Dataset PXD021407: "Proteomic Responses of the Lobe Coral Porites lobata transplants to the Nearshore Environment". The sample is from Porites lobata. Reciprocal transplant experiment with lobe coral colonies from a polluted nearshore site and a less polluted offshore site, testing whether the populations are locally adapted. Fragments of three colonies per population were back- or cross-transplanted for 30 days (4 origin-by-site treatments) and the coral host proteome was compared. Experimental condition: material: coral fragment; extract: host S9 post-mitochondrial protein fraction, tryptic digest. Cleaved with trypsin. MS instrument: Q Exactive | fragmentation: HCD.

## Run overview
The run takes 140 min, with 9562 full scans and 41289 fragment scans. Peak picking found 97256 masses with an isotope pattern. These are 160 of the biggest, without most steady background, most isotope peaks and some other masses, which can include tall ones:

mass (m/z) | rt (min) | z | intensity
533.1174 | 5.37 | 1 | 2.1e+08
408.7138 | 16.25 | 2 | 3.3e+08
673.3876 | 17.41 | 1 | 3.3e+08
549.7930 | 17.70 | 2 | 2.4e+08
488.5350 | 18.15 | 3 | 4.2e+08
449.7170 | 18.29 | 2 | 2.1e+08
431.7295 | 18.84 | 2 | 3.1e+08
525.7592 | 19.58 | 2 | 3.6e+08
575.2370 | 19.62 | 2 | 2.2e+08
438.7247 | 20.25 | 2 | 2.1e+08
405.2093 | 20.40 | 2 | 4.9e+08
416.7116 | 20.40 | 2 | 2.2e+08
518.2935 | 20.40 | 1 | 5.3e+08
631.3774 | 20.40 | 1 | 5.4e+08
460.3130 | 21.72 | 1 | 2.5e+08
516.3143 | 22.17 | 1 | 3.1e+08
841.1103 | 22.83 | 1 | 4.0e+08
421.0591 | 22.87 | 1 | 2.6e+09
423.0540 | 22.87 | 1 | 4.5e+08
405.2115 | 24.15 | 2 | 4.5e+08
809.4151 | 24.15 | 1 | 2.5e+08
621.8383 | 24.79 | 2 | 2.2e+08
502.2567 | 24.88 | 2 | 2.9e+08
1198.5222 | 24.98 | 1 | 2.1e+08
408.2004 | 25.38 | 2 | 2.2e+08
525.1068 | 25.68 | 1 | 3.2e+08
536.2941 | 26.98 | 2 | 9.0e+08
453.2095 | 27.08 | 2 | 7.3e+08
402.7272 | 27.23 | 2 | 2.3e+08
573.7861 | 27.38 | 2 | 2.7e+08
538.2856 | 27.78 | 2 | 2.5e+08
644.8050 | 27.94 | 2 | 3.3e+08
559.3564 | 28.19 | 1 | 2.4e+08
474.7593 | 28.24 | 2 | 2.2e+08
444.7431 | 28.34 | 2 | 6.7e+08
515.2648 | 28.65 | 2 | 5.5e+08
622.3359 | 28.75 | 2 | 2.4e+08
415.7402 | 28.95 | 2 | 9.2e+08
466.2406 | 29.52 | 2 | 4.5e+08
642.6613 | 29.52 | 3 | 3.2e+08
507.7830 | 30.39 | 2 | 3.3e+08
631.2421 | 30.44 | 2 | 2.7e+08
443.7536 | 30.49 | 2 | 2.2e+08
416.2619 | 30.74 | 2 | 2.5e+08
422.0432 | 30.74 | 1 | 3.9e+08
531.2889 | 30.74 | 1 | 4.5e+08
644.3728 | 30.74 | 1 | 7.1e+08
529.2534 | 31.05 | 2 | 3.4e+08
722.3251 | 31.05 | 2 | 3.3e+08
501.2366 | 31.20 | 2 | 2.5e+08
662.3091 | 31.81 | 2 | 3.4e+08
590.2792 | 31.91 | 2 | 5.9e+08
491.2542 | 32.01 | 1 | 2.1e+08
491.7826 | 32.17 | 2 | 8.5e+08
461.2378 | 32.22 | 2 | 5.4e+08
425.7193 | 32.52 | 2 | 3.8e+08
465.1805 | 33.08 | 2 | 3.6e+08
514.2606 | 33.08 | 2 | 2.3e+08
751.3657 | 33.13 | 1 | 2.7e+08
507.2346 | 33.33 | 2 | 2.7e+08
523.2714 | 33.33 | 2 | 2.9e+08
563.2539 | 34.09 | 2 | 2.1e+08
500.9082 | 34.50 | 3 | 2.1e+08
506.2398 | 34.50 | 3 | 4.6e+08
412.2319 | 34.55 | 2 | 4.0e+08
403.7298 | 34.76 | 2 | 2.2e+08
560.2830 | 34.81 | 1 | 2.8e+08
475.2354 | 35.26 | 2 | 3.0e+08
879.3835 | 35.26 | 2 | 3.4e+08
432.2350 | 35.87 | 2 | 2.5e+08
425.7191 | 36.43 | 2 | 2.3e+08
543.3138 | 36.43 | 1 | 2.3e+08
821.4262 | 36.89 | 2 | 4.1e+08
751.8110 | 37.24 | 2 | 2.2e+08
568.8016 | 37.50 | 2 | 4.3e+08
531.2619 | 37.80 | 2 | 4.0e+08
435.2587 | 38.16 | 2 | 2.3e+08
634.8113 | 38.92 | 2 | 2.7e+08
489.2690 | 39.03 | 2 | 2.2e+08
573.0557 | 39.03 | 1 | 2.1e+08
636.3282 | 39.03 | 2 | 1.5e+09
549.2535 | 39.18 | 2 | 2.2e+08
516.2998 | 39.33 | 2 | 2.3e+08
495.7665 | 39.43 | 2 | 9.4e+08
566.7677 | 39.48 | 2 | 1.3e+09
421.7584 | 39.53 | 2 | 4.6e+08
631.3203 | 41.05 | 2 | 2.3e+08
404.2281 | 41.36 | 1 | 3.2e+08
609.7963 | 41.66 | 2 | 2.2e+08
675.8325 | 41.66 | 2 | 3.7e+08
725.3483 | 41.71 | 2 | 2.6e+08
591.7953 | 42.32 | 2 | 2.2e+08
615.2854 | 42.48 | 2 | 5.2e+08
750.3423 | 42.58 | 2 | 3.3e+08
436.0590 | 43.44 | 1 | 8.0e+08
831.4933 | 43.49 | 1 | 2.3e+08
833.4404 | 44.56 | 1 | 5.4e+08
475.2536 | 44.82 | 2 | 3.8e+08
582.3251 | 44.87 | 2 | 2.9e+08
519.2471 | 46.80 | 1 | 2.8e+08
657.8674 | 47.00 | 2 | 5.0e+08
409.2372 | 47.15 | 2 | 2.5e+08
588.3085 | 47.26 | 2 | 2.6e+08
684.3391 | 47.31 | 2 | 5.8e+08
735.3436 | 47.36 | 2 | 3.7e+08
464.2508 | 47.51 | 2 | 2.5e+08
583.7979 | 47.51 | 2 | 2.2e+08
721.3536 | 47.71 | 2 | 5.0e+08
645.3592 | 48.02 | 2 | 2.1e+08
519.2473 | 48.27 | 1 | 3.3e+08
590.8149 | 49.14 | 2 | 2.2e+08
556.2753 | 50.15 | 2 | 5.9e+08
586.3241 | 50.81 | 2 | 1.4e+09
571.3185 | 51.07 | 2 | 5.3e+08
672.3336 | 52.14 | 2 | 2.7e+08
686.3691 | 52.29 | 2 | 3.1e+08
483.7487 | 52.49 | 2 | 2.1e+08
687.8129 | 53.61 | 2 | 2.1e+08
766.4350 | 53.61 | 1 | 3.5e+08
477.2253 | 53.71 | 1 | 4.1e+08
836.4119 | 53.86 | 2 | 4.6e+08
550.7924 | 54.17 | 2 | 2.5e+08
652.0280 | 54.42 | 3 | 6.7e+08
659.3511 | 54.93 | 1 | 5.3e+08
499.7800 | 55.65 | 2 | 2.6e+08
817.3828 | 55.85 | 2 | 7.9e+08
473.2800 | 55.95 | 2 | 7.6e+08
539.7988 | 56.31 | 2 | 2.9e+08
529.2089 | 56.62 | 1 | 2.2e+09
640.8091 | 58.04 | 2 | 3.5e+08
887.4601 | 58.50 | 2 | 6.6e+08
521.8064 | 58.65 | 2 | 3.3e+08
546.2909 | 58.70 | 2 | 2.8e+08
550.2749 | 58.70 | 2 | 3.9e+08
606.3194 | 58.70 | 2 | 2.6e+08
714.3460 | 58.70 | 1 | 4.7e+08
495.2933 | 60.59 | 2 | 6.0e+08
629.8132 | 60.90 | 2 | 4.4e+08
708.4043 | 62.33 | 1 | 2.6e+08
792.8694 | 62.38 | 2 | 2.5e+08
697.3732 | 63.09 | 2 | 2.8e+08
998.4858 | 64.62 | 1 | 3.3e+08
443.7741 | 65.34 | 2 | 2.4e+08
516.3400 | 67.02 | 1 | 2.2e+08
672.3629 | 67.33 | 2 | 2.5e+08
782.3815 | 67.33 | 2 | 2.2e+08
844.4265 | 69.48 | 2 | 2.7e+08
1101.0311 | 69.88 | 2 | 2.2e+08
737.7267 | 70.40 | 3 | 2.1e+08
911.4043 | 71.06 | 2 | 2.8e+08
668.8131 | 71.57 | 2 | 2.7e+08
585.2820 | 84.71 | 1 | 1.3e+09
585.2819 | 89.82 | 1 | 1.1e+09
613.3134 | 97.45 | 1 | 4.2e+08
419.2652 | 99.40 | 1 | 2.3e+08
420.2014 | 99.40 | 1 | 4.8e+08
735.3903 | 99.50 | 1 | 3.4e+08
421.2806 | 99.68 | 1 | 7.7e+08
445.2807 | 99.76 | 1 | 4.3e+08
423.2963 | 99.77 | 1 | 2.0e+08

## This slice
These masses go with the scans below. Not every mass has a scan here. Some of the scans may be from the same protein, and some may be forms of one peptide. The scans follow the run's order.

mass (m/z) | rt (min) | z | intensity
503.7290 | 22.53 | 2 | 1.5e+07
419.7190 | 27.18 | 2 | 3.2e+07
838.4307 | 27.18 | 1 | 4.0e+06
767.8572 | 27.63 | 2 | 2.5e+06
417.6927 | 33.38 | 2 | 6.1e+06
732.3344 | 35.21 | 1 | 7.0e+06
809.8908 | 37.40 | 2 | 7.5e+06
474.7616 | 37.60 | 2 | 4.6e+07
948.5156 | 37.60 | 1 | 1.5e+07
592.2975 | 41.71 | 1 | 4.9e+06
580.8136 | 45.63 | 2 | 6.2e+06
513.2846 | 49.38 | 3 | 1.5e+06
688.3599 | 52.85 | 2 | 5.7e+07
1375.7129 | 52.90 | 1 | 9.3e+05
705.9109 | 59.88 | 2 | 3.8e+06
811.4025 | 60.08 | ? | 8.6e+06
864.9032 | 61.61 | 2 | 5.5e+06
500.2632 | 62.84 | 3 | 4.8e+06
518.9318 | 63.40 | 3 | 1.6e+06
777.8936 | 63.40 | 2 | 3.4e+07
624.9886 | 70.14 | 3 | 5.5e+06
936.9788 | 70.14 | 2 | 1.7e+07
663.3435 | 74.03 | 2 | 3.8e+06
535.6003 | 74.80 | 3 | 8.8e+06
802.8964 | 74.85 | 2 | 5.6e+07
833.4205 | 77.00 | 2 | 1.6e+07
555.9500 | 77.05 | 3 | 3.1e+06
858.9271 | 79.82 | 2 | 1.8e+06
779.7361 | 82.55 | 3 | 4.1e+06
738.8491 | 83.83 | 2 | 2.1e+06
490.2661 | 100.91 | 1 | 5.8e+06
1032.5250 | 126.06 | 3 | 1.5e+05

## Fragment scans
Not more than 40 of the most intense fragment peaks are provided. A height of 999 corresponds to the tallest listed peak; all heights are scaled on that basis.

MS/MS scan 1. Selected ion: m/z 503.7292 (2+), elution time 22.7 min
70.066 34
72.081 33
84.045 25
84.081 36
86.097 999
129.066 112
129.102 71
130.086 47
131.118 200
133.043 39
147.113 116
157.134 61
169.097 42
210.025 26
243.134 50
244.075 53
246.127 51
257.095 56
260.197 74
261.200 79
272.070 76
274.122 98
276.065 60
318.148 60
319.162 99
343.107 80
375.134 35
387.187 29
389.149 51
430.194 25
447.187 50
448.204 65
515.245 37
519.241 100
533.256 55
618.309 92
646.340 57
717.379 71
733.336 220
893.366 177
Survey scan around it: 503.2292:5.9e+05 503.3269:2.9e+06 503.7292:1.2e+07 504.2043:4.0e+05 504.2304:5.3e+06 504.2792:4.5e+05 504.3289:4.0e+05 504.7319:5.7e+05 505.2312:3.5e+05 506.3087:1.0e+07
Shortlist:
  IC[Carbamidomethyl]DVAEGDK (99%)
Fragment ions: 72.081: Imm-V, 84.045: Imm-E-H2O, 84.081: Imm-K-NH3, 86.097: Imm-L/I, 129.102: y1-H2O, 130.086: y1-NH3, 133.043: Imm-C(cam), 147.113: y1, 246.127: a2, 274.122: b2, 276.065: internal C[Carbamidomethyl]D, 319.162: y3, 375.134: internal C[Carbamidomethyl]DV, 389.149: b3, 430.194: y4-H2O, 447.187: y8 2+, 448.204: y4, 519.241: y5, 618.309: y6, 733.336: y7, 893.366: y8

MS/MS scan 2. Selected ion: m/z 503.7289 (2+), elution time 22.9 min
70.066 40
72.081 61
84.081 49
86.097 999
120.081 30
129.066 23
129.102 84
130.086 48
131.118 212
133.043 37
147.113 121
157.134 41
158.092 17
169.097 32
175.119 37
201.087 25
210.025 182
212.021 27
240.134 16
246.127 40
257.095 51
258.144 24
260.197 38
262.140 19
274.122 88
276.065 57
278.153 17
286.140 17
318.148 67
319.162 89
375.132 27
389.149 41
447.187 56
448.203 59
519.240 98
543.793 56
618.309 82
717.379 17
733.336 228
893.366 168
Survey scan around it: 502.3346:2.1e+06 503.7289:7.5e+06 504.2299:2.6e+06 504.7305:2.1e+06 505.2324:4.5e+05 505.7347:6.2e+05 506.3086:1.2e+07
The same precursor as scan 1 and at about the same time. The peaks in common include scan 1's y1, y3, y4, y5, y6, y7, y8 and y8 2+.
Shortlist:
  IC[Carbamidomethyl]DVAEGDK (99%)
Fragment ions: 72.081: Imm-V, 84.081: Imm-K-NH3, 86.097: Imm-L/I, 129.102: y1-H2O, 130.086: y1-NH3, 133.043: Imm-C(cam), 147.113: y1, 201.087: internal AE, 246.127: a2, 262.140: y2, 274.122: b2, 276.065: internal C[Carbamidomethyl]D, 286.140: internal DVA, 319.162: y3, 375.132: internal C[Carbamidomethyl]DV, 389.149: b3, 447.187: y8 2+, 448.203: y4, 519.240: y5, 618.309: y6, 733.336: y7, 893.366: y8

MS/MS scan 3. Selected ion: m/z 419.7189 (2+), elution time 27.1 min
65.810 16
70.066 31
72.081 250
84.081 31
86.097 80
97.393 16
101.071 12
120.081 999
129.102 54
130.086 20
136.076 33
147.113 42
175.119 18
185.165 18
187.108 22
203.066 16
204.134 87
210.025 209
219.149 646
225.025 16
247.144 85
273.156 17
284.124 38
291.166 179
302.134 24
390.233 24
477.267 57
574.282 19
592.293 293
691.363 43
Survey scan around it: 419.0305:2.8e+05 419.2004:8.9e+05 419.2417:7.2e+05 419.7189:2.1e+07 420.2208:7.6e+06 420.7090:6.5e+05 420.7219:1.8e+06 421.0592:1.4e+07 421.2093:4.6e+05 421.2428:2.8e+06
Shortlist:
  FVDSVSGK (99%)
Fragment ions: 72.081: Imm-V, 84.081: Imm-K-NH3, 120.081: Imm-F, 129.102: y1-H2O, 130.086: y1-NH3, 147.113: y1, 187.108: y2-NH3, 203.066: internal DS, 204.134: y2, 219.149: a2, 247.144: b2, 273.156: y3-H2O, 284.124: internal VDS-H2O, 291.166: y3, 302.134: internal VDS, 390.233: y4, 477.267: y5, 574.282: y6-H2O, 592.293: y6, 691.363: y7

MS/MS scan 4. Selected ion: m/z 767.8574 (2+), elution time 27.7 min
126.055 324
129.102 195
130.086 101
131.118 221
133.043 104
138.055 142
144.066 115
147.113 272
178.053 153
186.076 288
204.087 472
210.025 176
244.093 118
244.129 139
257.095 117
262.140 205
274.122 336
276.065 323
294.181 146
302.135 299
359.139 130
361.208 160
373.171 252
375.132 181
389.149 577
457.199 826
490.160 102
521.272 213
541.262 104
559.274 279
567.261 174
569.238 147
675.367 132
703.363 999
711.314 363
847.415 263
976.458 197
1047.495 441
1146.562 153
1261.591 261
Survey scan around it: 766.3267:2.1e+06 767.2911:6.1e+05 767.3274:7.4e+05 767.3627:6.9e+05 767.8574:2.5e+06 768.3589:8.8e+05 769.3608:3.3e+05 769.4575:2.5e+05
Against scan 1, this peptide measures about 528.26 Da heavier. Shared peaks include scan 1's b2, b3 and y1. Shifted by that mass: scan 1's y3 to 847.415 (y8 here), y4 to 976.458 (y9 here), y5 to 1047.495 (y10 here), y6 to 1146.562 (y11 here), y7 to 1261.591 (y12 here).
Shortlist:
  IC[Carbamidomethyl]DVAEGDKADVDK (99%)
Fragment ions: 129.102: y1-H2O, 130.086: y1-NH3, 133.043: Imm-C(cam), 147.113: y1, 244.129: y2-H2O, 262.140: y2, 274.122: b2, 361.208: y3, 375.132: internal C[Carbamidomethyl]DV, 389.149: b3, 675.367: y6, 711.314: y13 2+, 847.415: y8, 976.458: y9, 1047.495: y10, 1146.562: y11, 1261.591: y12

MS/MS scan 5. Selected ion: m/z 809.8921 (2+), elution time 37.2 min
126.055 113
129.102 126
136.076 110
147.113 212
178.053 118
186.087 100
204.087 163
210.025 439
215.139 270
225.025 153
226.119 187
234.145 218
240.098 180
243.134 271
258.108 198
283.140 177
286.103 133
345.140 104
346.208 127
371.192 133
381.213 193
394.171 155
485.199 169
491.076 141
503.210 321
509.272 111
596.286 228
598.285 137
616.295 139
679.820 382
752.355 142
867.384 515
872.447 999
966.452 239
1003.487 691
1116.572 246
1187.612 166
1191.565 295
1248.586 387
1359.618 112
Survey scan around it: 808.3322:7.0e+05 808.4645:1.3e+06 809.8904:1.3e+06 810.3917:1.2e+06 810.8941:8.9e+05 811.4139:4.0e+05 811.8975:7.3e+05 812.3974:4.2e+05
Shortlist:
  IEQGPQVDNEQFSK (99%)
Fragment ions: 129.102: y1-H2O, 147.113: y1, 186.087: internal QG, 215.139: a2, 226.119: internal PQ, 234.145: y2, 240.098: internal EQ-H2O, 243.134: b2, 258.108: internal EQ, 283.140: internal QGP, 371.192: b3, 381.213: y3, 509.272: y4, 596.286: y10 2+, 679.820: y12-H2O 2+, 752.355: y6, 867.384: y7, 966.452: y8, 1191.565: y10, 1248.586: y11, 1359.618: y12-NH3

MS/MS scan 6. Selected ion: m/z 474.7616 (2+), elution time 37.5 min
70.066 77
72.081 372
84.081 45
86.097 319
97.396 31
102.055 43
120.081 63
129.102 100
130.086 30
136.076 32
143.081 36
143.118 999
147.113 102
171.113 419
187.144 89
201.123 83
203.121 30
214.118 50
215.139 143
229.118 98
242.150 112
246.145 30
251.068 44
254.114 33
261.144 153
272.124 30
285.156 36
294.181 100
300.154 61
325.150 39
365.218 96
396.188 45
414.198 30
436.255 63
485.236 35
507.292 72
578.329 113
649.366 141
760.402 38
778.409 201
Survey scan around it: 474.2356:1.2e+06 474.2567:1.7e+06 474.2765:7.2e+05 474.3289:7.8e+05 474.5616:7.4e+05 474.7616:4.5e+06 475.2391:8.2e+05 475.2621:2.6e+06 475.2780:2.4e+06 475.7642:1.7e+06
Shortlist:
  AVEAAAAAFK (99%)
Fragment ions: 72.081: Imm-V, 84.081: Imm-K-NH3, 102.055: Imm-E, 120.081: Imm-F, 129.102: y1-H2O, 130.086: y1-NH3, 143.081: internal AA, 143.118: a2, 147.113: y1, 171.113: b2, 201.123: internal VE-CO, 214.118: internal AAA, 229.118: internal VE, 254.114: internal EAA-H2O, 272.124: internal EAA, 285.156: internal AAAA, 294.181: y2, 300.154: b3, 365.218: y3, 436.255: y4, 507.292: y5, 578.329: y6, 649.366: y7, 760.402: y8-H2O, 778.409: y8

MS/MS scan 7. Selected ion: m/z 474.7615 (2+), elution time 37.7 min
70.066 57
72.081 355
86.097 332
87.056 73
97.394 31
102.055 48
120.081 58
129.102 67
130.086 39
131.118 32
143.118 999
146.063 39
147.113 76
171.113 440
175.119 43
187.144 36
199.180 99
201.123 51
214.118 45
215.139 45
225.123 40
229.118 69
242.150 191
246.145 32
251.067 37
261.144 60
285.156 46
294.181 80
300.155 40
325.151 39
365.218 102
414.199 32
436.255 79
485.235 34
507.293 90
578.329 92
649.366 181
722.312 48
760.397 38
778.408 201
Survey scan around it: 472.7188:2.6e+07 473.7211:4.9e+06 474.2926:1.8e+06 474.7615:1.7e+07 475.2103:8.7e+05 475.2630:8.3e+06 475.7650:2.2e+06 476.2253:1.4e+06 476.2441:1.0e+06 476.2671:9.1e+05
Same precursor as scan 6 and at about the same time. Shared peaks include scan 6's y1, y2, y3, y4, y5, y6, y7 and y8.
Shortlist:
  AVEAAAAAFK (99%)
Fragment ions: 72.081: Imm-V, 102.055: Imm-E, 120.081: Imm-F, 129.102: y1-H2O, 130.086: y1-NH3, 143.118: a2, 147.113: y1, 171.113: b2, 201.123: internal VE-CO, 214.118: internal AAA, 229.118: internal VE, 285.156: internal AAAA, 294.181: y2, 300.155: b3, 365.218: y3, 436.255: y4, 507.293: y5, 578.329: y6, 649.366: y7, 760.397: y8-H2O, 778.408: y8

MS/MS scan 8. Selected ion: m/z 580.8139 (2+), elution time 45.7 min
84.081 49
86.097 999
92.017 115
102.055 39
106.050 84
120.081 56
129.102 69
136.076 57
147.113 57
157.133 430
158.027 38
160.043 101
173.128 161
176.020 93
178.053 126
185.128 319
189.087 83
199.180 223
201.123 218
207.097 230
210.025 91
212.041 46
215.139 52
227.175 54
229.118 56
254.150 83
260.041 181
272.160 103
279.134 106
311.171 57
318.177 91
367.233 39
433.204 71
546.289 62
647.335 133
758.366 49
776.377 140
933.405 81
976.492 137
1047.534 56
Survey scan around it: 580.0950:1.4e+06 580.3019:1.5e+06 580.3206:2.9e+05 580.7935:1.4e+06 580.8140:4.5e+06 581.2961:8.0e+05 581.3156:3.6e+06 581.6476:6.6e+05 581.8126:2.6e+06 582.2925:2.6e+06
Shortlist:
  LASLETLDNGK (99%)
Fragment ions: 84.081: Imm-K-NH3, 86.097: Imm-L/I, 102.055: Imm-E, 129.102: y1-H2O, 147.113: y1, 157.133: a2, 173.128: internal SL-CO, 185.128: b2, 201.123: internal SL, 215.139: internal TL, 229.118: internal LD, 254.150: b3-H2O, 272.160: b3, 318.177: y3, 367.233: b4-H2O, 433.204: y4, 546.289: y5, 647.335: y6, 758.366: y7-H2O, 776.377: y7, 976.492: y9, 1047.534: y10

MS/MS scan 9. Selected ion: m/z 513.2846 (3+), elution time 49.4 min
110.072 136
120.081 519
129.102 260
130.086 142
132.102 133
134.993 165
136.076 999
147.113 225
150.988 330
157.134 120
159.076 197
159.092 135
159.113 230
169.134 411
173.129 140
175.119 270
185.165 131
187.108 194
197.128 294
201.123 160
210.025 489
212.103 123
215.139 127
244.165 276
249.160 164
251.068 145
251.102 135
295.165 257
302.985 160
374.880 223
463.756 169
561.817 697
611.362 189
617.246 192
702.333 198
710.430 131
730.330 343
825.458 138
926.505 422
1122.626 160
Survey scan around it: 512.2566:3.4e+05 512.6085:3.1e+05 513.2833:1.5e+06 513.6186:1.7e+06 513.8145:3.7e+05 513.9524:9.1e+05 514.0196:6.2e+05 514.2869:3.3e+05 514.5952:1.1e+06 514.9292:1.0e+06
Shortlist:
  VSTGAPVTDVSHLVR (99%)
Fragment ions: 110.072: Imm-H, 159.113: a2, 175.119: y1, 187.108: b2, 463.756: y8 2+, 561.817: y10 2+, 611.362: y5, 710.430: y6, 825.458: y7, 926.505: y8, 1122.626: y10

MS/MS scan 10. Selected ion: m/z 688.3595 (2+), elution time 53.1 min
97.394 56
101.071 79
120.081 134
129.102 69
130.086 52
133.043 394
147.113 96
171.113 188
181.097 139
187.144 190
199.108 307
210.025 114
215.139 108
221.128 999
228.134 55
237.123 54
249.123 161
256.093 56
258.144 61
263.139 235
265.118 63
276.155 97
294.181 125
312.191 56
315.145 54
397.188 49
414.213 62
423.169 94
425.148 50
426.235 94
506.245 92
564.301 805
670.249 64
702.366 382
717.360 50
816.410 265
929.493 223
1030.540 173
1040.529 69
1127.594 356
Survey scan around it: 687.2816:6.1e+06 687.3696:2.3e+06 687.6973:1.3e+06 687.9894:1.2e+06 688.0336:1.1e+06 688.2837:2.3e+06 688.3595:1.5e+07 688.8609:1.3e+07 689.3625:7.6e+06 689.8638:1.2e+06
Shortlist:
  TFPTINPVTEEK (99%)
Fragment ions: 120.081: Imm-F, 129.102: y1-H2O, 130.086: y1-NH3, 147.113: y1, 171.113: internal PT-CO, 181.097: internal PT-H2O, 187.144: internal TI-CO, 199.108: internal PT, 215.139: internal TI, 221.128: a2, 228.134: internal IN, 249.123: b2, 258.144: y2-H2O, 276.155: y2, 294.181: internal PTI-H2O, 312.191: internal PTI, 426.235: internal PTIN, 506.245: y4, 564.301: y10 2+, 702.366: y6, 816.410: y7, 929.493: y8, 1030.540: y9, 1127.594: y10

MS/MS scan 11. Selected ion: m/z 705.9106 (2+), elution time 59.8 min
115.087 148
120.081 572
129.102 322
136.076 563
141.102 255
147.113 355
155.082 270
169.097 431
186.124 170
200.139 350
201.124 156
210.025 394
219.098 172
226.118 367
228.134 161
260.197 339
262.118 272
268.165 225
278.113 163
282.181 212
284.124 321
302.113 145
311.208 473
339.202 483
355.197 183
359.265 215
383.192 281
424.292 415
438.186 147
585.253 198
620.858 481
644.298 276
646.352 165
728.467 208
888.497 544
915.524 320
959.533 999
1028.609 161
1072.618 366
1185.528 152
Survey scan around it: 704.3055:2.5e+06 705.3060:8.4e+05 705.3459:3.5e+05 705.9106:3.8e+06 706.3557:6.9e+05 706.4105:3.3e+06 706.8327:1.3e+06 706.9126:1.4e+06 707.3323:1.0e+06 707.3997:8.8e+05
Shortlist:
  LGPALAC[Carbamidomethyl]GNVVVLK (99%)
Fragment ions: 129.102: y1-H2O, 147.113: y1, 226.118: internal GPA, 260.197: y2, 268.165: b3, 282.181: internal PAL, 311.208: a4, 339.202: b4, 359.265: y3, 620.858: y12 2+, 728.467: y7, 888.497: y8, 959.533: y9, 1072.618: y10

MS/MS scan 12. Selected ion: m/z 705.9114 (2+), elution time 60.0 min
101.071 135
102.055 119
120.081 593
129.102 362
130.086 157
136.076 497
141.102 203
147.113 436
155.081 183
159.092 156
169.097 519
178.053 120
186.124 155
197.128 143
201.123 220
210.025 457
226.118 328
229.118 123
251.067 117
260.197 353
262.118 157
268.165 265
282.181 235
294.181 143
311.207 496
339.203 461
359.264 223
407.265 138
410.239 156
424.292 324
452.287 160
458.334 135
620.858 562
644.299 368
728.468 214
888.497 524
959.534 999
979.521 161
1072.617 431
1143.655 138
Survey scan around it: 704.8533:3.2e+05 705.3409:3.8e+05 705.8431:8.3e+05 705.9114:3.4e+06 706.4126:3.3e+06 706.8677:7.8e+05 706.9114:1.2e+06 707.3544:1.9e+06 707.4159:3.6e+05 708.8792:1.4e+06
The same precursor as scan 11 and at about the same time. The peaks in common include that scan's y1, y2, y3, y7, y8, y9, y10 and y12 2+.
Shortlist:
  LGPALAC[Carbamidomethyl]GNVVVLK (99%)
Fragment ions: 129.102: y1-H2O, 130.086: y1-NH3, 141.102: internal PA-CO, 147.113: y1, 155.081: internal GP, 169.097: internal PA, 226.118: internal GPA, 260.197: y2, 268.165: b3, 282.181: internal PAL, 311.207: a4, 339.203: b4, 359.264: y3, 424.292: a5, 452.287: b5, 458.334: y4, 620.858: y12 2+, 728.468: y7, 888.497: y8, 959.534: y9, 1072.617: y10, 1143.655: y11

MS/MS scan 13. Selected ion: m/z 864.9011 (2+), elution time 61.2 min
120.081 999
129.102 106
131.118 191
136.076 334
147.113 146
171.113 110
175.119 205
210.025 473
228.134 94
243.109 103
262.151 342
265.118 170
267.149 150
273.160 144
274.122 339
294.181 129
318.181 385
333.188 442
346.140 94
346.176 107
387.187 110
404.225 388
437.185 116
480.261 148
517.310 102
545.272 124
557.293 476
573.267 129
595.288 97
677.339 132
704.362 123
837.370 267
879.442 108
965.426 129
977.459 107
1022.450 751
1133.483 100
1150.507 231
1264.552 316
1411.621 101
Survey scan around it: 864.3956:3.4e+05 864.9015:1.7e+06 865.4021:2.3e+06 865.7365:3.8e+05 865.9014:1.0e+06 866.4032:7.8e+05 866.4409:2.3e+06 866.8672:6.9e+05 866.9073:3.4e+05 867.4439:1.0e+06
Shortlist:
  GLFFNQGQC[Carbamidomethyl]C[Carbamidomethyl]LAASR (99%)
Fragment ions: 120.081: Imm-F, 171.113: b2, 175.119: y1, 243.109: internal NQ, 262.151: y2, 274.122: internal C[Carbamidomethyl]L, 318.181: b3, 333.188: y3, 404.225: y4, 517.310: y5, 677.339: y6, 837.370: y7, 965.426: y8, 1022.450: y9, 1133.483: y10-NH3, 1150.507: y10, 1264.552: y11, 1411.621: y12

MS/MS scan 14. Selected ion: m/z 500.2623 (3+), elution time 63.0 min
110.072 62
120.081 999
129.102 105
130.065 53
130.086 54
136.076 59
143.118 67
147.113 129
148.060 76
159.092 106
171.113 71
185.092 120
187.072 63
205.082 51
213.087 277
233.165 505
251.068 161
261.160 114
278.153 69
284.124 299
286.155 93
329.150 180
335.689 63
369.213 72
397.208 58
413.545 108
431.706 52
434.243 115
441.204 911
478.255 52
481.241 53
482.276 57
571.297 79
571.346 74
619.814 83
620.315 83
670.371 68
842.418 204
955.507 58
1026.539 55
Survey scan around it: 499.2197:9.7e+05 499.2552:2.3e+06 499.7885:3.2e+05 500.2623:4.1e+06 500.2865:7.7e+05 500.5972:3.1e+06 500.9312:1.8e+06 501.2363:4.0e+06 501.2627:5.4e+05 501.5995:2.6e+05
Shortlist:
  IFPDALGDVHGVMK (99%)
Fragment ions: 110.072: Imm-H, 120.081: Imm-F, 129.102: y1-H2O, 130.086: y1-NH3, 143.118: internal LG-CO, 147.113: y1, 171.113: internal LG, 185.092: internal PD-CO, 187.072: internal DA, 213.087: internal PD, 233.165: a2, 261.160: b2, 278.153: y2, 284.124: internal PDA, 286.155: y5 2+, 335.689: y6 2+, 397.208: internal PDAL, 413.545: y12 3+, 434.243: y4, 478.255: y9 2+, 571.297: y5, 619.814: y12 2+, 620.315: y12 2+ iso1, 670.371: y6, 842.418: y8, 955.507: y9, 1026.539: y10

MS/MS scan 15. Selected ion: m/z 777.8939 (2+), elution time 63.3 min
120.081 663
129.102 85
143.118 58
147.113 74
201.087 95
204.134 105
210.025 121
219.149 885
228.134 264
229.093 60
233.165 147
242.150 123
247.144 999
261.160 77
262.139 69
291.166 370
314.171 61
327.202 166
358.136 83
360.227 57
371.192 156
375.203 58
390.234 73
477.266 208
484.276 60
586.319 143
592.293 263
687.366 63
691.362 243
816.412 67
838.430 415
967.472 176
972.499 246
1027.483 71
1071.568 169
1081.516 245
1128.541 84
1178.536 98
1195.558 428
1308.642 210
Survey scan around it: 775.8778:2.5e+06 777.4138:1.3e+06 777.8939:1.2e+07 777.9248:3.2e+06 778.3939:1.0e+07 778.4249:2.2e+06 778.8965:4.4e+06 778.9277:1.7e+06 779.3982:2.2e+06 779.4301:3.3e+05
Compared with scan 3, this peptide measures about 716.35 Da heavier. The peaks in common include that scan's y1, y2, y3, y4, y5, y6 and y7.
Shortlist:
  VFINNEFVDSVSGK (99%)
Fragment ions: 120.081: Imm-F, 129.102: y1-H2O, 147.113: y1, 204.134: y2, 219.149: a2, 228.134: internal IN, 229.093: internal NN, 233.165: internal FI-CO, 247.144: b2, 261.160: internal FI, 291.166: y3, 358.136: internal NNE, 360.227: b3, 375.203: internal FIN, 390.234: y4, 477.266: y5, 592.293: y6, 691.362: y7, 838.430: y8, 967.472: y9, 1081.516: y10, 1178.536: y11-NH3, 1195.558: y11, 1308.642: y12

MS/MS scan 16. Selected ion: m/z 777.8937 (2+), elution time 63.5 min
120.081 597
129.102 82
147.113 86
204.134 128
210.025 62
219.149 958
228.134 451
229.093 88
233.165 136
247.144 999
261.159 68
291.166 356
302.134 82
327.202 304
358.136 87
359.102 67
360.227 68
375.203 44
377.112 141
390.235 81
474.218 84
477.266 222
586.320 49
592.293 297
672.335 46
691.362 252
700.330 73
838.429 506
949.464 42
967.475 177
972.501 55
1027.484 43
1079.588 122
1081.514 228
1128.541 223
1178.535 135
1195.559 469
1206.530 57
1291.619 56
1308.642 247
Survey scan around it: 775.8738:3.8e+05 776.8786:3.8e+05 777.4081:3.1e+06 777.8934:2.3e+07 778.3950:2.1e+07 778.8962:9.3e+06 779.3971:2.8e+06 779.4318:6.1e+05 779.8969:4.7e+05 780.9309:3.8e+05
The same precursor as scan 15 and at about the same time. The peaks in common include that scan's y5, y6, y7, y8, y9, y10, y11 and y12.
Shortlist:
  VFINNEFVDSVSGK (99%)
Fragment ions: 120.081: Imm-F, 129.102: y1-H2O, 147.113: y1, 204.134: y2, 219.149: a2, 228.134: internal IN, 229.093: internal NN, 233.165: internal FI-CO, 247.144: b2, 261.159: internal FI, 291.166: y3, 302.134: internal VDS, 358.136: internal NNE, 360.227: b3, 375.203: internal FIN, 390.235: y4, 477.266: y5, 592.293: y6, 691.362: y7, 700.330: b6-NH3, 838.429: y8, 949.464: y9-H2O, 967.475: y9, 1081.514: y10, 1178.535: y11-NH3, 1195.559: y11, 1291.619: y12-NH3, 1308.642: y12

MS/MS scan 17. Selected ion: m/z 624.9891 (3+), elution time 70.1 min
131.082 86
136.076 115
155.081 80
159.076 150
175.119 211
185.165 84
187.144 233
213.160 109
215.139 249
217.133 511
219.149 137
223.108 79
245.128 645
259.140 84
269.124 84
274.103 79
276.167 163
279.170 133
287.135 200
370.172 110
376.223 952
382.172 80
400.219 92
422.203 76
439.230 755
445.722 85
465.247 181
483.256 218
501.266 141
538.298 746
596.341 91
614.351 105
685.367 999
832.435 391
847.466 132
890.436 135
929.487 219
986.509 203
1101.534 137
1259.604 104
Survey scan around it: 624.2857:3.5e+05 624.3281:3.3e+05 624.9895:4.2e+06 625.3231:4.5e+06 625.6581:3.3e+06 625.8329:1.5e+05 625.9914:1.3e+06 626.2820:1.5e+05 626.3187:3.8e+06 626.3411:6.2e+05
Shortlist:
  ITGQTISADGPFFVYTR (99%)
Fragment ions: 131.082: internal TG-CO, 136.076: Imm-Y, 155.081: internal GP, 159.076: internal TG, 175.119: y1, 187.144: a2, 215.139: b2, 217.133: internal PF-CO, 245.128: internal PF, 259.140: y2-NH3, 269.124: internal TGQ-H2O, 274.103: internal SAD, 276.167: y2, 287.135: internal TGQ, 400.219: b4, 422.203: y3-NH3, 439.230: y3, 465.247: y7 2+, 483.256: b5-H2O, 501.266: b5, 538.298: y4, 596.341: b6-H2O, 614.351: b6, 685.367: y5, 832.435: y6, 929.487: y7, 986.509: y8, 1101.534: y9, 1259.604: y11

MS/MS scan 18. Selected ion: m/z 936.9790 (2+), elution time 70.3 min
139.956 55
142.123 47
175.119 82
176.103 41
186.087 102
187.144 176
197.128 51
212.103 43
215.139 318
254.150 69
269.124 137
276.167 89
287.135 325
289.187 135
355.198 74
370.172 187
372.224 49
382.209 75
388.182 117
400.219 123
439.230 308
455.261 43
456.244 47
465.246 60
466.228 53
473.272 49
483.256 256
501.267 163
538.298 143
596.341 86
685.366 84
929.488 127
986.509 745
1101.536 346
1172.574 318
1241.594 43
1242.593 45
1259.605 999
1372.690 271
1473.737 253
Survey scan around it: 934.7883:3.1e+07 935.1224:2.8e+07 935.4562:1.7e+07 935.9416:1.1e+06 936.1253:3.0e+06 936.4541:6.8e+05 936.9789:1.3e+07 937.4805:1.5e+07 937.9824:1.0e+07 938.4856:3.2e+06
Same neutral mass as scan 17, in a different charge state and at about the same time. Shared peaks include scan 17's y2, y3, y4, y5, y7, y8, y9 and y11.
Shortlist:
  ITGQTISADGPFFVYTR (99%)
Fragment ions: 175.119: y1, 186.087: internal GQ, 187.144: a2, 197.128: b2-H2O, 215.139: b2, 254.150: b3-H2O, 269.124: internal TGQ-H2O, 276.167: y2, 287.135: internal TGQ, 372.224: a4, 382.209: b4-H2O, 388.182: internal TGQT, 400.219: b4, 439.230: y3, 473.272: a5, 483.256: b5-H2O, 501.267: b5, 538.298: y4, 596.341: b6-H2O, 685.366: y5, 929.488: y7, 986.509: y8, 1101.536: y9, 1172.574: y10, 1241.594: y11-H2O, 1242.593: y11-H2O iso1, 1259.605: y11, 1372.690: y12, 1473.737: y13

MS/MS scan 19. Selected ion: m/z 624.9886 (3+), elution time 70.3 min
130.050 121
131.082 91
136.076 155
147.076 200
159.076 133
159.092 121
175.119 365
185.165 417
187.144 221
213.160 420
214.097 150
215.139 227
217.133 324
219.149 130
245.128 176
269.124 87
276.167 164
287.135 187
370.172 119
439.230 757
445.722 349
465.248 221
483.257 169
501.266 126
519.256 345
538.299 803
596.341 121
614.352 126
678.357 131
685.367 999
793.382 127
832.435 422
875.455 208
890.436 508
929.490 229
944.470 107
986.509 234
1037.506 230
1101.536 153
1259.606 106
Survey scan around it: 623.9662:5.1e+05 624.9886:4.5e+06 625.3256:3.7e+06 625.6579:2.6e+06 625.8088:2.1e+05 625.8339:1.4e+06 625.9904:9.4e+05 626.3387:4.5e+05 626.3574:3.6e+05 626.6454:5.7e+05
Same neutral mass as scan 18, in a different charge state and at about the same time. Recurring here: scan 18's y2, y3, y4, y5, y7, y8, y9 and y11.
Shortlist:
  ITGQTISADGPFFVYTR (99%)
Fragment ions: 131.082: internal TG-CO, 136.076: Imm-Y, 159.076: internal TG, 175.119: y1, 187.144: a2, 215.139: b2, 217.133: internal PF-CO, 245.128: internal PF, 269.124: internal TGQ-H2O, 276.167: y2, 287.135: internal TGQ, 439.230: y3, 465.248: y7 2+, 483.257: b5-H2O, 501.266: b5, 538.299: y4, 596.341: b6-H2O, 614.352: b6, 685.367: y5, 832.435: y6, 929.490: y7, 944.470: b10, 986.509: y8, 1101.536: y9, 1259.606: y11

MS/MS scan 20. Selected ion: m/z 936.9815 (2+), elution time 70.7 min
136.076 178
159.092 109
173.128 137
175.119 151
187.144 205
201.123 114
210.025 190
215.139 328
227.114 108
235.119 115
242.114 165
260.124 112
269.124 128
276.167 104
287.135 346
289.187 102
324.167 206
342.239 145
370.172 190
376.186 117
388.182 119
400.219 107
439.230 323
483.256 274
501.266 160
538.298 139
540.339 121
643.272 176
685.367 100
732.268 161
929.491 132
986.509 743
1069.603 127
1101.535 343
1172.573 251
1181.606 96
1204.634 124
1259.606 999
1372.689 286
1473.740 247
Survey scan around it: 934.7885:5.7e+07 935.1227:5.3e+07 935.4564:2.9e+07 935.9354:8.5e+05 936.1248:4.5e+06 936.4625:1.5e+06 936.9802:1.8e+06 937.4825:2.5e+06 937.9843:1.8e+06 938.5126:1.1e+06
The same neutral mass as scan 17, in a different charge state. Shared peaks include that scan's y2, y3, y4, y5, y7, y8, y9 and y11.
Shortlist:
  ITGQTISADGPFFVYTR (99%)
Fragment ions: 136.076: Imm-Y, 173.128: internal IS-CO, 175.119: y1, 187.144: a2, 201.123: internal IS, 215.139: b2, 269.124: internal TGQ-H2O, 276.167: y2, 287.135: internal TGQ, 388.182: internal TGQT, 400.219: b4, 439.230: y3, 483.256: b5-H2O, 501.266: b5, 538.298: y4, 685.367: y5, 929.491: y7, 986.509: y8, 1101.535: y9, 1172.573: y10, 1259.606: y11, 1372.689: y12, 1473.740: y13

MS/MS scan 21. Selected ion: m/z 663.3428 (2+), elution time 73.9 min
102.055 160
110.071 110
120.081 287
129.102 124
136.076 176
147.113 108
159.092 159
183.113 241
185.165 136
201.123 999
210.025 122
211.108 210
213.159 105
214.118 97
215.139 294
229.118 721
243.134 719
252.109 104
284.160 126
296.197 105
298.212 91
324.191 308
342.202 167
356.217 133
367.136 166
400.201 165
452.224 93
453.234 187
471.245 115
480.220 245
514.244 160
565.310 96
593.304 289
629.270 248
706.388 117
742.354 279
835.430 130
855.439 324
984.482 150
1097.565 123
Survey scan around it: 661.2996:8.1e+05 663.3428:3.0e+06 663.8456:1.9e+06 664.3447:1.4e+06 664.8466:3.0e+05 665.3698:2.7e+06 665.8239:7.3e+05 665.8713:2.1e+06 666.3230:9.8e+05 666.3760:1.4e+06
Shortlist: unassigned

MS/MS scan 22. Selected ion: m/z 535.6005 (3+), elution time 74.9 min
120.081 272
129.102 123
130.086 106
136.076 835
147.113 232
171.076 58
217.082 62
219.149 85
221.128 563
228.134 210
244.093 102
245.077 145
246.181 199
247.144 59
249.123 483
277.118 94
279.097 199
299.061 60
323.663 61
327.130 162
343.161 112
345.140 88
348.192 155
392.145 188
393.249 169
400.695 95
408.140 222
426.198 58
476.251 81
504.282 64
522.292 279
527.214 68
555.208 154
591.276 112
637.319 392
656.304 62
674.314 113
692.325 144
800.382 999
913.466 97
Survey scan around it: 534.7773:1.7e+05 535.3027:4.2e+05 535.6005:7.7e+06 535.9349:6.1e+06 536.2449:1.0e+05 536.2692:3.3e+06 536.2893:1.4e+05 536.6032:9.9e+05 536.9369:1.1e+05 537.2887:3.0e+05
Shortlist:
  TFVQDTIYDEFVK (99%)
Fragment ions: 120.081: Imm-F, 129.102: y1-H2O, 130.086: y1-NH3, 136.076: Imm-Y, 147.113: y1, 217.082: internal DT, 219.149: internal FV-CO, 221.128: a2, 228.134: internal VQ, 244.093: internal QD, 245.077: internal DE, 246.181: y2, 247.144: internal FV, 249.123: b2, 277.118: internal EF, 279.097: internal YD, 327.130: internal QDT-H2O, 343.161: internal VQD, 345.140: internal QDT, 348.192: b3, 392.145: internal DEF, 393.249: y3, 400.695: y6 2+, 408.140: internal YDE, 476.251: b4, 504.282: y4-H2O, 522.292: y4, 555.208: internal YDEF, 591.276: b5, 637.319: y5, 674.314: b6-H2O, 692.325: b6, 800.382: y6, 913.466: y7

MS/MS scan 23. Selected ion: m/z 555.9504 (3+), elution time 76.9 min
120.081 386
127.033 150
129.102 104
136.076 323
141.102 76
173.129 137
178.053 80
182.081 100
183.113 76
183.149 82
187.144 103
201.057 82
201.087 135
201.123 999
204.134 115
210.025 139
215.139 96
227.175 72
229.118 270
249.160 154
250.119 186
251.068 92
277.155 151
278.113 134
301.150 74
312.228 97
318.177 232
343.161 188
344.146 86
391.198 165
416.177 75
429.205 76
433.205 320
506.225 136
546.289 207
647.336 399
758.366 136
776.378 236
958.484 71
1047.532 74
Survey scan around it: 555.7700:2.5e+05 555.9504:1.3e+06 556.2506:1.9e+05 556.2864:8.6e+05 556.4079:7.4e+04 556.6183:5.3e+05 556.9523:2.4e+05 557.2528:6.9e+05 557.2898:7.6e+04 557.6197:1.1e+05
Compared with scan 8, this peptide measures about 505.22 Da heavier. The peaks in common include that scan's y3, y4, y5, y6, y7 and y10.
Shortlist:
  DLNYLASLETLDNGK (99%)
Fragment ions: 129.102: y1-H2O, 136.076: Imm-Y, 187.144: internal TL-CO, 201.123: a2, 204.134: y2, 215.139: internal TL, 229.118: b2, 249.160: internal YL-CO, 250.119: internal NY-CO, 277.155: internal YL, 278.113: internal NY, 301.150: y3-NH3, 318.177: y3, 343.161: b3, 391.198: internal LNY, 416.177: y4-NH3, 433.205: y4, 506.225: b4, 546.289: y5, 647.336: y6, 758.366: y7-H2O, 776.378: y7, 958.484: y9-H2O, 1047.532: y10

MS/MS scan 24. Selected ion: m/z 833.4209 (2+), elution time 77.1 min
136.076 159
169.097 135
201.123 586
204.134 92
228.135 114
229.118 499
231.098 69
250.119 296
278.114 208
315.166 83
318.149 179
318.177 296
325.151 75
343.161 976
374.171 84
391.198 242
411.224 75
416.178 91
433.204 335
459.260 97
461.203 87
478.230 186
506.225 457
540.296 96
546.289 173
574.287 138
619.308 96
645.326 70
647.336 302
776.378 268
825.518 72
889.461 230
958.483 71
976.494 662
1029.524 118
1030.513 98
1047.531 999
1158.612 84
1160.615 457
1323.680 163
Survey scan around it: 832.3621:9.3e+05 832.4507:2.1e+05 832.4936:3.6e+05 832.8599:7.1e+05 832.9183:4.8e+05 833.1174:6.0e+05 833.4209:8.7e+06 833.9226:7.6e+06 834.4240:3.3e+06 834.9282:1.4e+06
The same neutral mass as scan 23, at another charge and at about the same time. Shared peaks include scan 23's b4, y2, y3, y4, y5, y6, y7 and y10.
Shortlist:
  DLNYLASLETLDNGK (99%)
Fragment ions: 136.076: Imm-Y, 201.123: a2, 204.134: y2, 228.135: internal LN, 229.118: b2, 231.098: internal ET, 250.119: internal NY-CO, 278.114: internal NY, 315.166: a3, 318.177: y3, 325.151: b3-H2O, 343.161: b3, 391.198: internal LNY, 416.178: y4-NH3, 433.204: y4, 478.230: a4, 506.225: b4, 546.289: y5, 619.308: b5, 647.336: y6, 776.378: y7, 889.461: y8, 958.483: y9-H2O, 976.494: y9, 1029.524: y10-H2O, 1030.513: y10-NH3, 1047.531: y10, 1160.615: y11, 1323.680: y12

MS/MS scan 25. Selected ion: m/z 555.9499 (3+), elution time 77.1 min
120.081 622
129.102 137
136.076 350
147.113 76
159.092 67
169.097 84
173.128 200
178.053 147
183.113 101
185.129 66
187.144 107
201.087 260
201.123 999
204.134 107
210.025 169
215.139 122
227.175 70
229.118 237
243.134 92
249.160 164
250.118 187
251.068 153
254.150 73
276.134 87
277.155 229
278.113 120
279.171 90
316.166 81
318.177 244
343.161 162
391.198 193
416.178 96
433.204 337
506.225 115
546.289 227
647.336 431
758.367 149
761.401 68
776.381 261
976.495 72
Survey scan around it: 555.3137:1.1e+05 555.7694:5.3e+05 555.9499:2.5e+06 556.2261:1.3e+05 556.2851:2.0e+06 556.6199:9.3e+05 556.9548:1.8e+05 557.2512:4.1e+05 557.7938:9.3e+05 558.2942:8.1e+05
Same neutral mass as scan 24, in a different charge state and at about the same time. Recurring here: that scan's b4, y2, y3, y4, y5, y6, y7 and y9.
Shortlist:
  DLNYLASLETLDNGK (99%)
Fragment ions: 129.102: y1-H2O, 136.076: Imm-Y, 147.113: y1, 185.129: internal LA, 187.144: internal TL-CO, 201.123: a2, 204.134: y2, 215.139: internal TL, 229.118: b2, 243.134: internal LE, 249.160: internal YL-CO, 250.118: internal NY-CO, 277.155: internal YL, 278.113: internal NY, 318.177: y3, 343.161: b3, 391.198: internal LNY, 416.178: y4-NH3, 433.204: y4, 506.225: b4, 546.289: y5, 647.336: y6, 758.367: y7-H2O, 776.381: y7, 976.495: y9

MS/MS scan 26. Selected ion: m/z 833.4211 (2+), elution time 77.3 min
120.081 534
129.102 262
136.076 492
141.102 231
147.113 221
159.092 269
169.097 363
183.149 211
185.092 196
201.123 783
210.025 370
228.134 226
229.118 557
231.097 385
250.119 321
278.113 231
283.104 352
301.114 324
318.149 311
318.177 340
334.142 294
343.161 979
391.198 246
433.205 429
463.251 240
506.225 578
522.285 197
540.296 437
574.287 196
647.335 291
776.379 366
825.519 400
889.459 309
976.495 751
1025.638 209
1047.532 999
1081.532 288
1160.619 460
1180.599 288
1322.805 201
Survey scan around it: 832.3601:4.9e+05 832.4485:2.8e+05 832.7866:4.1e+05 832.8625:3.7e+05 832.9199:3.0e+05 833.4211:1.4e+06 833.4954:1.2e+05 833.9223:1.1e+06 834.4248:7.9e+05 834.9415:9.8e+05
Same neutral mass as scan 25, at another charge and at about the same time. The peaks in common include that scan's b3, b4, y1, y3, y4, y6, y7 and y9.
Shortlist:
  DLNYLASLETLDNGK (99%)
Fragment ions: 129.102: y1-H2O, 136.076: Imm-Y, 147.113: y1, 201.123: a2, 228.134: internal LN, 229.118: b2, 231.097: internal ET, 250.119: internal NY-CO, 278.113: internal NY, 318.177: y3, 343.161: b3, 391.198: internal LNY, 433.205: y4, 506.225: b4, 647.335: y6, 776.379: y7, 889.459: y8, 976.495: y9, 1047.532: y10, 1160.619: y11

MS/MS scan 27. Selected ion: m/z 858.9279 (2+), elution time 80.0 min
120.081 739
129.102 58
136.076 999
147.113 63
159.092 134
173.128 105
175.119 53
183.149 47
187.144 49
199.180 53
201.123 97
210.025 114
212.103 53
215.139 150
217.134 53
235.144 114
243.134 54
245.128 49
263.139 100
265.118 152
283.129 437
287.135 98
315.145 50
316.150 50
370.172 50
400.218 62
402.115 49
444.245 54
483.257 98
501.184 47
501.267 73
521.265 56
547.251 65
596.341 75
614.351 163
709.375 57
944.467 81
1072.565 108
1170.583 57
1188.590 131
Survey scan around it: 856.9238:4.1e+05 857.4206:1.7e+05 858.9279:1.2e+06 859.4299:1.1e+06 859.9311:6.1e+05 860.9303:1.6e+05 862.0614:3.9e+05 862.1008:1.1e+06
Relative to scan 18, the neutral mass is about 156.10 Da lighter. The peaks in common include scan 18's b2, b4 and b5. Moved by the same mass: scan 18's y3 to 283.129 (y2 here).
Shortlist:
  ITGQTISADGPFFVYT (90%)
Fragment ions: 120.081: Imm-F, 136.076: Imm-Y, 173.128: internal IS-CO, 187.144: a2, 201.123: internal IS, 215.139: b2, 217.134: internal PF-CO, 235.144: internal VY-CO, 245.128: internal PF, 263.139: internal VY, 265.118: y2-H2O, 283.129: y2, 287.135: internal TGQ, 400.218: b4, 483.257: b5-H2O, 501.267: b5, 596.341: b6-H2O, 614.351: b6, 944.467: b10, 1170.583: b12-H2O, 1188.590: b12

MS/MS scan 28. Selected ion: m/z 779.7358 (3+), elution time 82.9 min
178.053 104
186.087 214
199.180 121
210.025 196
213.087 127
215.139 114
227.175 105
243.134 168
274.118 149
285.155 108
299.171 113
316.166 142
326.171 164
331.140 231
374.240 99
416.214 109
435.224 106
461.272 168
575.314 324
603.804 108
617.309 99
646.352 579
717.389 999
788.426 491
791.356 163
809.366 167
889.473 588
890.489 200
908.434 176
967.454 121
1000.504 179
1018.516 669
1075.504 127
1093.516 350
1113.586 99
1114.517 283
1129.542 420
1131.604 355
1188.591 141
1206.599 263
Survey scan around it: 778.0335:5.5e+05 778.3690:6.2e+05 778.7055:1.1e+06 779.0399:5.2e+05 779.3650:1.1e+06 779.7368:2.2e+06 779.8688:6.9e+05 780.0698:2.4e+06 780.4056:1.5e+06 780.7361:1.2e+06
Shortlist: none found

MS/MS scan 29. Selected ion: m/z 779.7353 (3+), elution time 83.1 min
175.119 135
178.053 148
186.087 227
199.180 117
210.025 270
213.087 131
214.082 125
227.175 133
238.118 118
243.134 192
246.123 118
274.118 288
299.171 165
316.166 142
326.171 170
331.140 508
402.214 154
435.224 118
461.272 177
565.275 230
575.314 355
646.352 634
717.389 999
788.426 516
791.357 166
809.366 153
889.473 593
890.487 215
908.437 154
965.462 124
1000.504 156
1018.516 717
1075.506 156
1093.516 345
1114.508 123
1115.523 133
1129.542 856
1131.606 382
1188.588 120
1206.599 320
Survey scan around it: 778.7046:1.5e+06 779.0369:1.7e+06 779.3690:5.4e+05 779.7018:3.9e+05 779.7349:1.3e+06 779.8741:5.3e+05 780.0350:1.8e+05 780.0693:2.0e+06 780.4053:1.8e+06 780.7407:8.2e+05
Shortlist: unidentified

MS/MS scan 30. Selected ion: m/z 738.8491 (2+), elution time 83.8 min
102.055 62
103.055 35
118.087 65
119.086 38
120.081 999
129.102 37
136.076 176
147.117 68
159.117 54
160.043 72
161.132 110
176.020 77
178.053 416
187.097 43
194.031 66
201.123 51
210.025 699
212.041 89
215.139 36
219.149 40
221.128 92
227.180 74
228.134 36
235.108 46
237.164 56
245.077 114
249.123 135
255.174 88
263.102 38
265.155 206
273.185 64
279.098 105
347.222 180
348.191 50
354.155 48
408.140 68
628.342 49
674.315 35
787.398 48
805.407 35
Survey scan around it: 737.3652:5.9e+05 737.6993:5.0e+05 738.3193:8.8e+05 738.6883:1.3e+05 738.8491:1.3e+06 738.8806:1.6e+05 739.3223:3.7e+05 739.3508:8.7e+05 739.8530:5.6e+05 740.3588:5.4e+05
Against scan 22, the neutral mass is about 128.10 Da lighter. Shared peaks include that scan's b2 and b3. Shifted by that mass: scan 22's y2 to 118.087 (y1 here), y3 to 265.155 (y2 here).
Shortlist:
  TFVQDTIYDEFV (90%)
Fragment ions: 102.055: Imm-E, 118.087: y1, 120.081: Imm-F, 136.076: Imm-Y, 221.128: a2, 249.123: b2, 265.155: y2, 348.191: b3, 408.140: internal YDE, 674.315: b6-H2O, 787.398: b7-H2O, 805.407: b7

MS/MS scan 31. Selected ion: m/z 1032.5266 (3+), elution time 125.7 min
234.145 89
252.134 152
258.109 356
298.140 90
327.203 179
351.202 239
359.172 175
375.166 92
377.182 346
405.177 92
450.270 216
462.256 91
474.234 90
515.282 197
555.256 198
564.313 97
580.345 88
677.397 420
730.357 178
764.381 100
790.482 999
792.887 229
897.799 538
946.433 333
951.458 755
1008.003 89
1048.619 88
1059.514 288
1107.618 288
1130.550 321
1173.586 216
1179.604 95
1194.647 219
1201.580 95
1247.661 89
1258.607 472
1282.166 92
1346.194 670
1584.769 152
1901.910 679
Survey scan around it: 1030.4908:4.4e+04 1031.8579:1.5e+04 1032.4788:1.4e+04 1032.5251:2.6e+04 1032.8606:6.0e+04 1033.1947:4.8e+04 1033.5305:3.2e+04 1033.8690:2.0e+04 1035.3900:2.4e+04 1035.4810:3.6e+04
Shortlist:
  EAGFPPGVVNIIPGYGPTAGAAISEHMDISK (90%)
Fragment ions: 234.145: y2, 252.134: internal PPG, 258.109: b3, 327.203: internal VNI, 351.202: internal PPGV, 375.166: internal PGYG, 377.182: a4, 405.177: b4, 450.270: internal PPGVV, 462.256: y4, 564.313: internal PPGVVN, 580.345: internal PGVVNI, 730.357: y6, 764.381: y15 2+, 792.887: y16 2+, 946.433: y8, 951.458: y19 2+, 1008.003: y20 2+, 1059.514: y9, 1130.550: y10, 1194.647: b12, 1201.580: y11, 1258.607: y12, 1346.194: y27 2+, 1584.769: y16, 1901.910: y19

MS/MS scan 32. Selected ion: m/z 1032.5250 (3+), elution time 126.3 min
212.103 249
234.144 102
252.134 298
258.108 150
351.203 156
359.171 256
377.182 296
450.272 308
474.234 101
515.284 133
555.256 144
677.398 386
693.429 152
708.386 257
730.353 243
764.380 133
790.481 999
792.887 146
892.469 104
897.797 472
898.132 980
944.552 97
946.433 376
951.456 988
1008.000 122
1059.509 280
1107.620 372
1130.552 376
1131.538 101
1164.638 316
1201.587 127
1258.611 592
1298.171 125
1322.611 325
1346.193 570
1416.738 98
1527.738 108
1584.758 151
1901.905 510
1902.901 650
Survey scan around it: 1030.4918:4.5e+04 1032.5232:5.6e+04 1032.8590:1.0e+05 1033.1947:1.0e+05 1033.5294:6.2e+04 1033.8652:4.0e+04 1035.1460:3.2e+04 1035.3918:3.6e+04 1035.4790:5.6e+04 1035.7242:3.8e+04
The same precursor as scan 31. Recurring here: scan 31's y12, y15 2+, y16, y16 2+, y19, y19 2+, y20 2+ and y27 2+.
Shortlist:
  EAGFPPGVVNIIPGYGPTAGAAISEHMDISK (90%)
Fragment ions: 234.144: y2, 252.134: internal PPG, 258.108: b3, 351.203: internal PPGV, 450.272: internal PPGVV, 730.353: y6, 764.380: y15 2+, 792.887: y16 2+, 946.433: y8, 951.456: y19 2+, 1008.000: y20 2+, 1059.509: y9, 1130.552: y10, 1201.587: y11, 1258.611: y12, 1346.193: y27 2+, 1527.738: y15, 1584.758: y16, 1901.905: y19, 1902.901: y19 iso1

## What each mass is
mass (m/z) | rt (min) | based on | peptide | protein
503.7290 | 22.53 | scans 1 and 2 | IC[Carbamidomethyl]DVAEGDK | Aldehyde dehydrogenase domain-containing protein (A0ABN8RKQ5)
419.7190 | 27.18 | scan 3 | FVDSVSGK | Aldehyde dehydrogenase domain-containing protein (A0ABN8RKQ5)
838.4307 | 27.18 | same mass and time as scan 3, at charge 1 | FVDSVSGK | Aldehyde dehydrogenase domain-containing protein (A0ABN8RKQ5)
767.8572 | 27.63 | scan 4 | IC[Carbamidomethyl]DVAEGDKADVDK | Aldehyde dehydrogenase domain-containing protein (A0ABN8RKQ5)
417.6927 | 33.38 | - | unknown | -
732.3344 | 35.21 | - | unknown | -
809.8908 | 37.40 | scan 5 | IEQGPQVDNEQFSK | Aldehyde dehydrogenase domain-containing protein (A0ABN8RKQ5)
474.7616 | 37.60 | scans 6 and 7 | AVEAAAAAFK | Aldehyde dehydrogenase domain-containing protein (A0ABN8RKQ5)
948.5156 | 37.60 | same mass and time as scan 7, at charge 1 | AVEAAAAAFK | Aldehyde dehydrogenase domain-containing protein (A0ABN8RKQ5)
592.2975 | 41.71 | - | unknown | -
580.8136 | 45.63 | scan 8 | LASLETLDNGK | Aldehyde dehydrogenase domain-containing protein (A0ABN8RKQ5)
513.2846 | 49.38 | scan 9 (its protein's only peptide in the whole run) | VSTGAPVTDVSHLVR | Tetratricopeptide SHNi-TPR domain-containing protein (A0ABN8RHT6) (rests on one peptide)
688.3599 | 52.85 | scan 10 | TFPTINPVTEEK | Aldehyde dehydrogenase domain-containing protein (A0ABN8RKQ5)
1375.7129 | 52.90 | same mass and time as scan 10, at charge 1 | TFPTINPVTEEK | Aldehyde dehydrogenase domain-containing protein (A0ABN8RKQ5)
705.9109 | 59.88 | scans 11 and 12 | LGPALAC[Carbamidomethyl]GNVVVLK | Aldehyde dehydrogenase domain-containing protein (A0ABN8RKQ5)
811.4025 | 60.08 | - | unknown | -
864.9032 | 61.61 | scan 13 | GLFFNQGQC[Carbamidomethyl]C[Carbamidomethyl]LAASR | Aldehyde dehydrogenase domain-containing protein (A0ABN8RKQ5)
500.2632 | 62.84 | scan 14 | IFPDALGDVHGVMK | Aldehyde dehydrogenase domain-containing protein (A0ABN8RKQ5)
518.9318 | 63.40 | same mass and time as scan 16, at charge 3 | VFINNEFVDSVSGK | Aldehyde dehydrogenase domain-containing protein (A0ABN8RKQ5)
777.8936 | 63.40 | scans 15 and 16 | VFINNEFVDSVSGK | Aldehyde dehydrogenase domain-containing protein (A0ABN8RKQ5)
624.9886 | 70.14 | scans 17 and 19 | ITGQTISADGPFFVYTR | Aldehyde dehydrogenase domain-containing protein (A0ABN8RKQ5)
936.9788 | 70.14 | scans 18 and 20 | ITGQTISADGPFFVYTR | Aldehyde dehydrogenase domain-containing protein (A0ABN8RKQ5)
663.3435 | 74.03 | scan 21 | unknown | -
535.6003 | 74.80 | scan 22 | TFVQDTIYDEFVK | Aldehyde dehydrogenase domain-containing protein (A0ABN8RKQ5)
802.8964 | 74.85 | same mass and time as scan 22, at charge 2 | TFVQDTIYDEFVK | Aldehyde dehydrogenase domain-containing protein (A0ABN8RKQ5)
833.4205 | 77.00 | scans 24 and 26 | DLNYLASLETLDNGK | Aldehyde dehydrogenase domain-containing protein (A0ABN8RKQ5)
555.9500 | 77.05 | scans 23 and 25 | DLNYLASLETLDNGK | Aldehyde dehydrogenase domain-containing protein (A0ABN8RKQ5)
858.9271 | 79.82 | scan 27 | ITGQTISADGPFFVYT | Aldehyde dehydrogenase domain-containing protein (A0ABN8RKQ5)
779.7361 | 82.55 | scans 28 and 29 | unknown | -
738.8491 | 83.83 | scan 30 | TFVQDTIYDEFV | Aldehyde dehydrogenase domain-containing protein (A0ABN8RKQ5)
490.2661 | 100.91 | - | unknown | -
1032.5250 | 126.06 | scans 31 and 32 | EAGFPPGVVNIIPGYGPTAGAAISEHMDISK | Aldehyde dehydrogenase domain-containing protein (A0ABN8RKQ5)

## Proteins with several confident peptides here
- Scans 1, 2, 3, 4, 5, 6, 7, 8, 10, 11, 12, 13, 14, 15, 16, 17, 18, 19, 20, 22, 23, 24, 25, 26, 27, 30, 31 and 32: 17 peptides of Aldehyde dehydrogenase domain-containing protein (PLOB_00020019, A0ABN8RKQ5). These scans cover residues 16-65, 92-120, 132-148, 175-188, 206-236, 289-316 and 335-348 of its 1005 residues.